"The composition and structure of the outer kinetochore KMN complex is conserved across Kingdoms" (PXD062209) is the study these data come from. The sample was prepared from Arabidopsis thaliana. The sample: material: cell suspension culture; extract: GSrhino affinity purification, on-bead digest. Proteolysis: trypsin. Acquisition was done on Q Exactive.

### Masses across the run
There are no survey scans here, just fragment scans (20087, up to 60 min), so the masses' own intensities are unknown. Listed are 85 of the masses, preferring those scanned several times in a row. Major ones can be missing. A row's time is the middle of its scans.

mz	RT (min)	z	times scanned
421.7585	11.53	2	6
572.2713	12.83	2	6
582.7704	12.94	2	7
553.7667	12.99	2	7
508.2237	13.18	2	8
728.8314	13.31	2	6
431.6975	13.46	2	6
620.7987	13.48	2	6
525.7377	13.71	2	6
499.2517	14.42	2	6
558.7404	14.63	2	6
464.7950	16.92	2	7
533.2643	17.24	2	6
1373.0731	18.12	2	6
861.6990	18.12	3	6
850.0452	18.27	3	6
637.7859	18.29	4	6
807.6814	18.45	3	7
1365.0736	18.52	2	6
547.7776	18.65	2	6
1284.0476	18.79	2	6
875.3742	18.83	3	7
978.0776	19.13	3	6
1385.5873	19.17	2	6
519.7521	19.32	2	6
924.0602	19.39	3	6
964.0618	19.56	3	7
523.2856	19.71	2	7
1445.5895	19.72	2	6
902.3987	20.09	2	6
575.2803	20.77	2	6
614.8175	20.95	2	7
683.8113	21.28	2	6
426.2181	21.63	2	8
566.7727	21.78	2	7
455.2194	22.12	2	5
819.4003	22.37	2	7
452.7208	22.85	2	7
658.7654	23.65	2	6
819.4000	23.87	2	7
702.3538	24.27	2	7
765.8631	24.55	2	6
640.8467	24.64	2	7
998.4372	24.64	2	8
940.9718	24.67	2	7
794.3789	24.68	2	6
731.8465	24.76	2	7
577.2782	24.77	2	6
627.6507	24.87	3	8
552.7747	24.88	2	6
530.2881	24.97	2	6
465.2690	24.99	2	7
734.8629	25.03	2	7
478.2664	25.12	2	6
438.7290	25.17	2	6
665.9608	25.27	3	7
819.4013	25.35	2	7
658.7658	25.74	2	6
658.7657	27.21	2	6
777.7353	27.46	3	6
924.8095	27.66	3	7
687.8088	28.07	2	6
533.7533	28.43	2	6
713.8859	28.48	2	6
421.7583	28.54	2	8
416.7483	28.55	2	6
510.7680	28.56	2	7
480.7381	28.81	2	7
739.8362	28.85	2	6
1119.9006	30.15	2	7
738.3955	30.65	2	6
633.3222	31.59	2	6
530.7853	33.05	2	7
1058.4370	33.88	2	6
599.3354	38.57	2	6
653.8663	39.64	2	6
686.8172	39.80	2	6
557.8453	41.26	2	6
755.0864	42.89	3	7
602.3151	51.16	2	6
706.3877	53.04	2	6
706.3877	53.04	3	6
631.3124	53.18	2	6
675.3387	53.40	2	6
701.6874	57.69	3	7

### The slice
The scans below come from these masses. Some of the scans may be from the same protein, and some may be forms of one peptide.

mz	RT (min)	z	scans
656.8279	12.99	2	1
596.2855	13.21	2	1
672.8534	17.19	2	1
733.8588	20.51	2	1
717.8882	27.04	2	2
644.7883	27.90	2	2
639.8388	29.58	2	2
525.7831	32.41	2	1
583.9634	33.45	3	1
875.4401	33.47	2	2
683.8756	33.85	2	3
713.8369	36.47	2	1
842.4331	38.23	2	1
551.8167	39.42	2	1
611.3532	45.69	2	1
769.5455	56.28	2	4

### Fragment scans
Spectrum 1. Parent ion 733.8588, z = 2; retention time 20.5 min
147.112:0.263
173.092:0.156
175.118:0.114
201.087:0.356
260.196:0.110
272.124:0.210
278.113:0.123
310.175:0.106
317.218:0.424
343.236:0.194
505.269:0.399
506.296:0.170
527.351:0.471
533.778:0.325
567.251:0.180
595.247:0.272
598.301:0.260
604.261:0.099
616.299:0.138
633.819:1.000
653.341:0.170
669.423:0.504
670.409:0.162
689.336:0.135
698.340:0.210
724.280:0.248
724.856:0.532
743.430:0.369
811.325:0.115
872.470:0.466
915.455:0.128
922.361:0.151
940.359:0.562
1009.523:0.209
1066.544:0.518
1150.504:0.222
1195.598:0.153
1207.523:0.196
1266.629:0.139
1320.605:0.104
Likeliest peptide: AEAEGHESEPIGLK (confident)
Protein: F14M2.10 protein (F14M2.10, Q9LQ30)
Interpreted peaks:
147.112,y1
173.092,a2
201.087,b2
260.196,y2
272.124,b3
317.218,y3
505.269,y9^2+
527.351,y5
533.778,y10^2+
567.251,a6
595.247,b6
598.301,y11^2+
604.261,b12^2+
633.819,y12^2+
689.336,y13-H2O^2+
698.340,y13^2+
724.856,prec-H2O^2+
743.430,y7
811.325,b8
872.470,y8
922.361,b9-H2O
940.359,b9
1009.523,y9
1066.544,y10
1150.504,b11
1195.598,y11
1207.523,b12
1266.629,y12
1320.605,b13

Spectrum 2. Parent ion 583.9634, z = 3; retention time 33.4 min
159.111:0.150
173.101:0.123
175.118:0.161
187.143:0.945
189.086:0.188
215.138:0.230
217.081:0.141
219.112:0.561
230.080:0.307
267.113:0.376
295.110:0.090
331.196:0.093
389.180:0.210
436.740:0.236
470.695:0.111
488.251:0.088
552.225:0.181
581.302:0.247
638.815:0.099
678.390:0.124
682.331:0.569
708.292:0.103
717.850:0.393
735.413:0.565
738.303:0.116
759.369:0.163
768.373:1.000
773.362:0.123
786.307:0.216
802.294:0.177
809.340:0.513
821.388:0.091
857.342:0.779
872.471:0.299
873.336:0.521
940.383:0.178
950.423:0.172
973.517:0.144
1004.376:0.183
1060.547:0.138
Likeliest peptide: TLTASDTSTHGGFSVLR (confident)
Protein: Auxin response factor 1 (ARF1, Q8L7G0) (or a close relative)
Interpreted peaks:
175.118,y1
187.143,a2
189.086,int. TS
215.138,b2
217.081,int. DT
436.740,y8^2+
581.302,y11^2+
638.815,y12^2+
678.390,y6
682.331,y13^2+
717.850,y14^2+
735.413,y7
759.369,y15-H2O^2+
768.373,y15^2+
872.471,y8
973.517,y9
1060.547,y10

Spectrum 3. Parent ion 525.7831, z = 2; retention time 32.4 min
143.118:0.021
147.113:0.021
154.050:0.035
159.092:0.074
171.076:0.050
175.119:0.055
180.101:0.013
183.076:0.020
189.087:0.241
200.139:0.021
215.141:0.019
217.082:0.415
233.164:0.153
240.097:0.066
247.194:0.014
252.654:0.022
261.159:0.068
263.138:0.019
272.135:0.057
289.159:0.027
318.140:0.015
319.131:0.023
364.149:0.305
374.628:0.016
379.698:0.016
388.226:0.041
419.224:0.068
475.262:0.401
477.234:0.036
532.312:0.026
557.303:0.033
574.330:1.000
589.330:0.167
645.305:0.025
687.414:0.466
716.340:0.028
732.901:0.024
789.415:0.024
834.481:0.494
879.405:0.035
Likeliest peptide: SEFIVSVNR (confident)
Protein: Auxin response factor 1 (ARF1, Q8L7G0)
Interpreted peaks:
175.119,y1
189.087,a2
217.082,b2
233.164,int. FI-CO
261.159,int. FI
272.135,y2-NH3
289.159,y2
364.149,b3
388.226,y3
475.262,y4
477.234,b4
557.303,y5-NH3
574.330,y5
687.414,y6
834.481,y7

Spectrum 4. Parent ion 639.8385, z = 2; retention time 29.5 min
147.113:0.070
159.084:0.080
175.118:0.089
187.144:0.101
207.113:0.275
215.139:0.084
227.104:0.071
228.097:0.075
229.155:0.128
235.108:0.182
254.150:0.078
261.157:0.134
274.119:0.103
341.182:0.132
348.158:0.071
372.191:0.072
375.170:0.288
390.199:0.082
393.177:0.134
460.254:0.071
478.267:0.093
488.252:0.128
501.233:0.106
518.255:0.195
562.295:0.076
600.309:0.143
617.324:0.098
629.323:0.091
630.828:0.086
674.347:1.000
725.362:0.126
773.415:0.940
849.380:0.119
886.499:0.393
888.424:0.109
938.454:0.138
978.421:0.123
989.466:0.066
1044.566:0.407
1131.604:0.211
Likeliest peptide: FSGTIVGVQENK (confident)
Protein: Auxin response factor 1 (ARF1, Q8L7G0)
Interpreted peaks:
147.113,y1
187.144,int. TI-CO
207.113,a2
215.139,int. TI
235.108,b2
261.157,y2
274.119,b3-H2O
372.191,y3-H2O
375.170,b4-H2O
390.199,y3
393.177,b4
488.252,b5-H2O
501.233,y4-NH3
518.255,y4
617.324,y5
630.828,prec-H2O^2+
674.347,y6
773.415,y7
886.499,y8
1044.566,y10
1131.604,y11

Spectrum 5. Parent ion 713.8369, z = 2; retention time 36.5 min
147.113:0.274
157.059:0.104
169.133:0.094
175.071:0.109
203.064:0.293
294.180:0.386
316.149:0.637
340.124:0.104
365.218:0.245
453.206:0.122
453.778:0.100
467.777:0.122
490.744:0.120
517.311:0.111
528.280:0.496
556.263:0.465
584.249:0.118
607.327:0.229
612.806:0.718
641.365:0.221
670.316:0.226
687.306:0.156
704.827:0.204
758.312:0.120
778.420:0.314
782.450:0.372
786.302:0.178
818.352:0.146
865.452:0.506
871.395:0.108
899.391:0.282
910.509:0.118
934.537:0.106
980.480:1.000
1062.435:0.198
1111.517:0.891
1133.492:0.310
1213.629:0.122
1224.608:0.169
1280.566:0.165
Likeliest peptide: SDLMDSHIYAFK (confident)
Protein: Translation initiation factor eIF2B subunit gamma (At5g19485, Q1G3F7)
Interpreted peaks:
147.113,y1
175.071,a2
203.064,b2
294.180,y2
316.149,b3
340.124,int. DSH
365.218,y3
453.206,int. DSHI
490.744,y8^2+
528.280,y4
556.263,y9^2+
612.806,y10^2+
641.365,y5
670.316,y11^2+
704.827,prec-H2O^2+
758.312,a7
778.420,y6
786.302,b7
865.452,y7
871.395,a8
899.391,b8
980.480,y8
1111.517,y9
1133.492,b10
1224.608,y10
1280.566,b11

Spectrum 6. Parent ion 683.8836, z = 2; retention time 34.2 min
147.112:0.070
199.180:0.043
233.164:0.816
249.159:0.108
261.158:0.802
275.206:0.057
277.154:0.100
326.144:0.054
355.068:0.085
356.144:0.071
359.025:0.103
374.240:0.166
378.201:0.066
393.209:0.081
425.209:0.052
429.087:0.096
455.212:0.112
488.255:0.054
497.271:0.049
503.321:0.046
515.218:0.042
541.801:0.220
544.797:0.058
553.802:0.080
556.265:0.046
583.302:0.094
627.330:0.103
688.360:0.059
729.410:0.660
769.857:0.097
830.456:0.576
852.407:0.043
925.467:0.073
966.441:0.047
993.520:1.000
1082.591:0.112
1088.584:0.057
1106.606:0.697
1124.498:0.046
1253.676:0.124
Likeliest peptide: IFIYTPEEVKK (confident)
Protein: Auxin response factor 1 (ARF1, Q8L7G0)
Interpreted peaks:
147.112,y1
233.164,a2
249.159,int. IY-CO
261.158,b2
275.206,y2
277.154,int. IY
356.144,int. PEE
374.240,b3
378.201,int. IYT
455.212,int. PEEV
488.255,y8-H2O^2+
497.271,y8^2+
503.321,y4
544.797,y9-H2O^2+
553.802,y9^2+
583.302,int. PEEVK
627.330,y10^2+
729.410,y6
830.456,y7
993.520,y8
1088.584,y9-H2O
1106.606,y9
1253.676,y10

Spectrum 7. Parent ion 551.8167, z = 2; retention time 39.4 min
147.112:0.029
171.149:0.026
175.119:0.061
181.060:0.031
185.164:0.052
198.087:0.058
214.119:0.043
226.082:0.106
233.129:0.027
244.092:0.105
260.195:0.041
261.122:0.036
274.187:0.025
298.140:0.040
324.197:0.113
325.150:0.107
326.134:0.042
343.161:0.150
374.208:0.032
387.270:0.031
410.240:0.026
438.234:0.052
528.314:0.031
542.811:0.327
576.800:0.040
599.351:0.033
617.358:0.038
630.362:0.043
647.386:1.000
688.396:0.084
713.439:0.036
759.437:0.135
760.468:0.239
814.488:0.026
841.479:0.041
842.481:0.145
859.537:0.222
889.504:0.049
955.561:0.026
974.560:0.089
Likeliest peptide: QDVLPYLVR (confident)
Protein: Translation initiation factor eIF2B subunit gamma (At5g19485, Q1G3F7)
Interpreted peaks:
175.119,y1
226.082,b2-H2O
233.129,int. PY-CO
244.092,b2
261.122,int. PY
274.187,y2
324.197,y5^2+
325.150,b3-H2O
326.134,b3-NH3
343.161,b3
374.208,int. LPY
387.270,y3
438.234,b4-H2O
542.811,prec-H2O^2+
630.362,y5-NH3
647.386,y5
760.468,y6
859.537,y7
974.560,y8

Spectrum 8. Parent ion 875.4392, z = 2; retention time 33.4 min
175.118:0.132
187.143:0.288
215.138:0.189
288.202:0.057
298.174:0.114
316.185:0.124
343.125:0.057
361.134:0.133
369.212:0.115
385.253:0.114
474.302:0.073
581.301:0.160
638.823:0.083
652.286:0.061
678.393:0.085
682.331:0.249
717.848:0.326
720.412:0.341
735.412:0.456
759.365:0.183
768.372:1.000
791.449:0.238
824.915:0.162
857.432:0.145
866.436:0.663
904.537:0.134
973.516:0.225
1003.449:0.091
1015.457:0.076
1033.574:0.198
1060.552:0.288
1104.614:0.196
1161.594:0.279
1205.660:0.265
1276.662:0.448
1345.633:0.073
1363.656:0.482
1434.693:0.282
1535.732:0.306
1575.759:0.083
The same neutral mass as scan 2, at another charge and at about the same time. Shared peaks include scan 2's y6, y7, y9, y10, y11^2+, y13^2+, y14^2+ and y15^2+.
Likeliest peptide: TLTASDTSTHGGFSVLR (confident)
Protein: Auxin response factor 1 (ARF1, Q8L7G0) (or a close relative)
Interpreted peaks:
175.118,y1
187.143,a2
215.138,b2
288.202,y2
298.174,b3-H2O
316.185,b3
369.212,b4-H2O
474.302,y4
581.301,y11^2+
678.393,y6
682.331,y13^2+
717.848,y14^2+
735.412,y7
768.372,y15^2+
824.915,y16^2+
866.436,prec-H2O^2+
973.516,y9
1015.457,b10
1060.552,y10
1161.594,y11
1345.633,y13-H2O
1363.656,y13
1434.693,y14
1535.732,y15
1575.759,b16

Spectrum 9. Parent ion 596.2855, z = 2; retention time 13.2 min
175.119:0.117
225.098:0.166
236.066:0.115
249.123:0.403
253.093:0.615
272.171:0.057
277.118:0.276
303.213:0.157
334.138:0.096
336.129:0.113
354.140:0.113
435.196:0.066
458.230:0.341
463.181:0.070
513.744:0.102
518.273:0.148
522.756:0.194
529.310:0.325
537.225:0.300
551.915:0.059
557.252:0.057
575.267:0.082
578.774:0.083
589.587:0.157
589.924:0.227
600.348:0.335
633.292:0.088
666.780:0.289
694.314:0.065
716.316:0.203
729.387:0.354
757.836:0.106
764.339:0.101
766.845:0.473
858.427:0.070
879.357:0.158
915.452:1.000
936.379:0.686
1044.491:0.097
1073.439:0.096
Likeliest peptide: FEGEEAPEKR (confident)
Protein: Auxin response factor 1 (ARF1, Q8L7G0)
Interpreted peaks:
175.119,y1
249.123,a2
277.118,b2
303.213,y2
334.138,b3
458.230,y8^2+
463.181,b4
513.744,y9-H2O^2+
522.756,y9^2+
529.310,y4
600.348,y5
729.387,y6
858.427,y7
915.452,y8
1044.491,y9
Another precursor seems to contribute: DHTVSATHGDMDQNTR/3 at m/z 595.59, with b2 253.093, b3 354.140, y5 633.292, y6 764.339, y7 879.357, y8 936.379, y9 1073.439

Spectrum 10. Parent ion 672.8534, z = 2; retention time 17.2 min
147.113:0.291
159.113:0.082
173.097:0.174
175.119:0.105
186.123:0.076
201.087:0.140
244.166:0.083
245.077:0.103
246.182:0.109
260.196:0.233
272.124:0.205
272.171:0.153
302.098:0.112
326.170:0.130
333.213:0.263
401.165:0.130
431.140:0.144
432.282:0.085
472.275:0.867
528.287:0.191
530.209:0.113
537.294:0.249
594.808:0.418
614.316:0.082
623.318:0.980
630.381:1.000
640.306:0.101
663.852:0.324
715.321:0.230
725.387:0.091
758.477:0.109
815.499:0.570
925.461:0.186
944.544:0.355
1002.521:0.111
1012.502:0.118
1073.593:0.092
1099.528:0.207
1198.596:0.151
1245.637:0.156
Likeliest peptide: VGDEEGKPTVSVK (confident)
Protein: Peptidyl-prolyl cis-trans isomerase CYP95 (CYP95, Q8RWY7)
Interpreted peaks:
147.113,y1
186.123,int. GK
245.077,int. DE
246.182,y2
272.124,b3
302.098,int. GDE
333.213,y3
401.165,b4
431.140,int. GDEE
432.282,y4
528.287,y10-H2O^2+
530.209,b5
537.294,y10^2+
594.808,y11^2+
614.316,y12-H2O^2+
623.318,y12^2+
630.381,y6
663.852,prec-H2O^2+
715.321,b7
758.477,y7
815.499,y8
944.544,y9
1012.502,b10
1073.593,y10
1099.528,b11
1198.596,b12
1245.637,y12

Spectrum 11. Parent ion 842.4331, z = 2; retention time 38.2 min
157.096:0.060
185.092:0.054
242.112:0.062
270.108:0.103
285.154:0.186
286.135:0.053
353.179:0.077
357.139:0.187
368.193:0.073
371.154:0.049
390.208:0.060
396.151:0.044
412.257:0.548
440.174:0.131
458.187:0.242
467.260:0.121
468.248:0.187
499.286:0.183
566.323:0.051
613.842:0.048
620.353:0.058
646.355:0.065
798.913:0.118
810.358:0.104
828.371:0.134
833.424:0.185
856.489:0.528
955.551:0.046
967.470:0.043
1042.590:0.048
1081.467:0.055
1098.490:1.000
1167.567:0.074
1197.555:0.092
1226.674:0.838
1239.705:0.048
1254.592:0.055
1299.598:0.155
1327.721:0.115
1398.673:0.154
Likeliest peptide: SPGDTPSSVPLFSPPAK (confident)
Protein: a variant or close relative of Auxin response factor 1 (ARF1, Q8L7G0)
Interpreted peaks:
157.096,a2
185.092,b2
242.112,b3
270.108,int. PGD
353.179,int. SPPA
357.139,b4
371.154,int. PGDT
412.257,y4
440.174,b5-H2O
458.187,b5
499.286,y5
613.842,y12^2+
646.355,y6
798.913,y16^2+
810.358,b9-H2O
828.371,b9
833.424,prec-H2O^2+
856.489,y8
955.551,y9
1042.590,y10
1167.567,b12-H2O
1226.674,y12
1254.592,b13-H2O
1327.721,y13

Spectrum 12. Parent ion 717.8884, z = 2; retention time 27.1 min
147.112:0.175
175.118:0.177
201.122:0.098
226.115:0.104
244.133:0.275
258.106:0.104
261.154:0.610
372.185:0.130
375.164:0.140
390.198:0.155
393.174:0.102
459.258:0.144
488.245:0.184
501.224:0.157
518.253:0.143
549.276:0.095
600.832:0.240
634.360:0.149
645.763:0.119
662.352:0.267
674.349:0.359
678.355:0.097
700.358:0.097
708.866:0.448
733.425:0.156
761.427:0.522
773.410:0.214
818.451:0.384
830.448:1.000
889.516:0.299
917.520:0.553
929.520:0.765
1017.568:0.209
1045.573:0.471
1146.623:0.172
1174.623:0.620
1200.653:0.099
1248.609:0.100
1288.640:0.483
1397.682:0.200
Relative to scan 4, this peptide measures about 156.10 Da heavier. Recurring here: that scan's y1, y2, y3, y4, y6 and y7. Shifted by that mass: that scan's b4 to 549.276 (b5 here).
Likeliest peptide: RFSGTIVGVQENK (confident)
Protein: Auxin response factor 1 (ARF1, Q8L7G0)
Interpreted peaks:
147.112,y1
244.133,y2-NH3
258.106,int. QE
261.154,y2
372.185,y3-H2O
390.198,y3
393.174,int. FSGT
459.258,b9^2+
501.224,y4-NH3
518.253,y4
549.276,b5
634.360,a6
662.352,b6
674.349,y6
708.866,prec-H2O^2+
761.427,b7
773.410,y7
818.451,b8
889.516,a9
917.520,b9
1045.573,b10
1146.623,a11
1174.623,b11
1288.640,b12

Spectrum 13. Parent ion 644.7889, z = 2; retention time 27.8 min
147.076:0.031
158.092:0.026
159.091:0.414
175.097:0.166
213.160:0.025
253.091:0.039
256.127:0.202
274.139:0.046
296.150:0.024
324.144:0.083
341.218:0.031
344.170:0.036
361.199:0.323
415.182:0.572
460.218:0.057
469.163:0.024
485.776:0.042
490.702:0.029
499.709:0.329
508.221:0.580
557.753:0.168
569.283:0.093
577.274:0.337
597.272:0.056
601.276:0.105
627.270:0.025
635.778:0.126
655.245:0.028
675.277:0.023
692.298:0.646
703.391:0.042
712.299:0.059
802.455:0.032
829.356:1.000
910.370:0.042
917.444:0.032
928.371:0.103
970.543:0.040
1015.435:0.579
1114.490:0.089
Likeliest peptide: SSVWHDSEWR (confident)
Protein: Auxin response factor 1 (ARF1, Q8L7G0)
Interpreted peaks:
147.076,a2
158.092,y1-NH3
159.091,imm. W
253.091,int. HD
256.127,b3-H2O
274.139,b3
296.150,int. WH-CO
324.144,int. WH
344.170,y2-NH3
361.199,y2
415.182,y6^2+
460.218,b4
469.163,int. HDSE
499.709,y7-NH3^2+
508.221,y7^2+
557.753,y8^2+
569.283,a5
577.274,y4
597.272,b5
601.276,y9^2+
635.778,prec-H2O^2+
675.277,y5-NH3
692.298,y5
712.299,b6
829.356,y6
910.370,b8-H2O
928.371,b8
1015.435,y7
1114.490,y8

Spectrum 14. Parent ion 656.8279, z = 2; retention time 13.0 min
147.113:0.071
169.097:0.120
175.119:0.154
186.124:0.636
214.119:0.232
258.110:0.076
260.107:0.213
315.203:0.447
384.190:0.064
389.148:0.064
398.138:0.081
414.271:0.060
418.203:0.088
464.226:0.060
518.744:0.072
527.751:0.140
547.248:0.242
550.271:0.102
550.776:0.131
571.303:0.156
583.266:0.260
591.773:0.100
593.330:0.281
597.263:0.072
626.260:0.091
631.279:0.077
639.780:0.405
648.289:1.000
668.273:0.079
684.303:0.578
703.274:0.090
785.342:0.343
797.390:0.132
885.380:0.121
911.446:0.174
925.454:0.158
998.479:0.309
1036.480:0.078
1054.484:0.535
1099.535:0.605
Likeliest peptide: NVTSGESSHVPAK (confident)
Protein: DEK domain-containing chromatin-associated protein 1 (DEK1, Q9SMM8)
Interpreted peaks:
147.113,y1
186.124,a2
214.119,b2
315.203,y3
384.190,b4-H2O
414.271,y4
550.271,y11^2+
550.776,y11^2+ isotope
998.479,y10
1099.535,y11
Another precursor seems to contribute: MQEQLHENER/2 at m/z 657.30, with y1 175.119, b2 260.107, b3 389.148, y3 418.203, y4 547.248, y5 684.303, y6 797.390, y8 1054.484

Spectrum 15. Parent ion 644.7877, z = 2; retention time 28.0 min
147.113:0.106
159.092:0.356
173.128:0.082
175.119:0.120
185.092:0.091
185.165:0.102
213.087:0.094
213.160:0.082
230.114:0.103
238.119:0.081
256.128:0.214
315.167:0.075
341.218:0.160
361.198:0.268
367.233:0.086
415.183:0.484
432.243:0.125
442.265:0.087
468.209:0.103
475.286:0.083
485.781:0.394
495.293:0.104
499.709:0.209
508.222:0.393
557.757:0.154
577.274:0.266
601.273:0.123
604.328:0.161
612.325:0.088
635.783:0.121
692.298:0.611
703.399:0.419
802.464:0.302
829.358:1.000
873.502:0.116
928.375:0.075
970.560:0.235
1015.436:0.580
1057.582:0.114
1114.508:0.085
The same precursor as scan 13 and at about the same time. The peaks in common include scan 13's y5, y6, y6^2+, y7, y7^2+, y8, y8^2+ and y9^2+.
Likeliest peptide: SSVWHDSEWR (confident)
Protein: Auxin response factor 1 (ARF1, Q8L7G0)
Interpreted peaks:
159.092,imm. W
175.119,y1
256.128,b3-H2O
361.198,y2
415.183,y6^2+
499.709,y7-NH3^2+
508.222,y7^2+
557.757,y8^2+
577.274,y4
601.273,y9^2+
635.783,prec-H2O^2+
692.298,y5
829.358,y6
928.375,b8
1015.436,y7
1114.508,y8

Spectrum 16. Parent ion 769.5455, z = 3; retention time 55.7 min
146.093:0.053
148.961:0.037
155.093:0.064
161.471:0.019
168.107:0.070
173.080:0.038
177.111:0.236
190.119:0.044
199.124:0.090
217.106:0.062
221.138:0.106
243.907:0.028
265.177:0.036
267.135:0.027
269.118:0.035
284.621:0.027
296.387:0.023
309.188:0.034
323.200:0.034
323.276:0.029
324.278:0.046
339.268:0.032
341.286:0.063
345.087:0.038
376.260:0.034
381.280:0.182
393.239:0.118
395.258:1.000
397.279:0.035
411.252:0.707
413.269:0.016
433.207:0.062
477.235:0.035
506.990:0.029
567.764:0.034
Likeliest peptide: unknown

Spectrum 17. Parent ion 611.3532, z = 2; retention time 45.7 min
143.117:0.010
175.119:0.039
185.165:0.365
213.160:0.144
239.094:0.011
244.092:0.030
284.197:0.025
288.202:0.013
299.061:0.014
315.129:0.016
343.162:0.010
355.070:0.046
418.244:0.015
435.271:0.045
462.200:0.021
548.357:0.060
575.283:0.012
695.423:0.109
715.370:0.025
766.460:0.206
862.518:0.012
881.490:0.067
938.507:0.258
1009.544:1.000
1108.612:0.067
Likeliest peptide: LVAGDAFIFLR (confident)
Protein: Auxin response factor 1 (ARF1, Q8L7G0) (or a close relative)
Interpreted peaks:
175.119,y1
185.165,a2
213.160,b2
244.092,int. AGD
284.197,b3
288.202,y2
315.129,int. AGDA
343.162,int. VAGD
418.244,y3-NH3
435.271,y3
548.357,y4
695.423,y5
766.460,y6
881.490,y7
938.507,y8
1009.544,y9
1108.612,y10

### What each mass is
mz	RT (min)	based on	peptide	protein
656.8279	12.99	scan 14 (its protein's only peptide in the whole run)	NVTSGESSHVPAK	DEK1 (rests on one peptide)
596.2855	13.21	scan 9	FEGEEAPEKR	ARF1
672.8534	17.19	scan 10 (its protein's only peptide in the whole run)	VGDEEGKPTVSVK	CYP95 (rests on one peptide)
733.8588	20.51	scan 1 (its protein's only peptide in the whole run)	AEAEGHESEPIGLK	F14M2.10 (rests on one peptide)
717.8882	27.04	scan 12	RFSGTIVGVQENK	ARF1
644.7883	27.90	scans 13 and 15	SSVWHDSEWR	ARF1
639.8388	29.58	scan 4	FSGTIVGVQENK	ARF1
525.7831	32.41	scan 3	SEFIVSVNR	ARF1
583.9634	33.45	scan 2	TLTASDTSTHGGFSVLR	ARF1 (or a close relative)
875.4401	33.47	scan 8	TLTASDTSTHGGFSVLR	ARF1 (or a close relative)
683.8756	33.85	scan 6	IFIYTPEEVKK	ARF1
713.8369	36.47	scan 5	SDLMDSHIYAFK	Translation initiation factor eIF2B subunit gamma (Q1G3F7)
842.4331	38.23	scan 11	SPGDTPSSVPLFSPPAK	a variant or close relative of ARF1
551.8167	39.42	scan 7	QDVLPYLVR	Translation initiation factor eIF2B subunit gamma (Q1G3F7)
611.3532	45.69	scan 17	LVAGDAFIFLR	ARF1 (or a close relative)
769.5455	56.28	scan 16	no label	-

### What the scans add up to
- Scans 2, 3, 4, 6, 8, 9, 11, 12, 13, 15 and 17: 9 peptides of Auxin response factor 1 (ARF1, Q8L7G0) or of its close relatives.
- Scans 5 and 7: 2 peptides of Translation initiation factor eIF2B subunit gamma (At5g19485, Q1G3F7). These scans cover residues 205-216 and 235-243 of its 456 residues.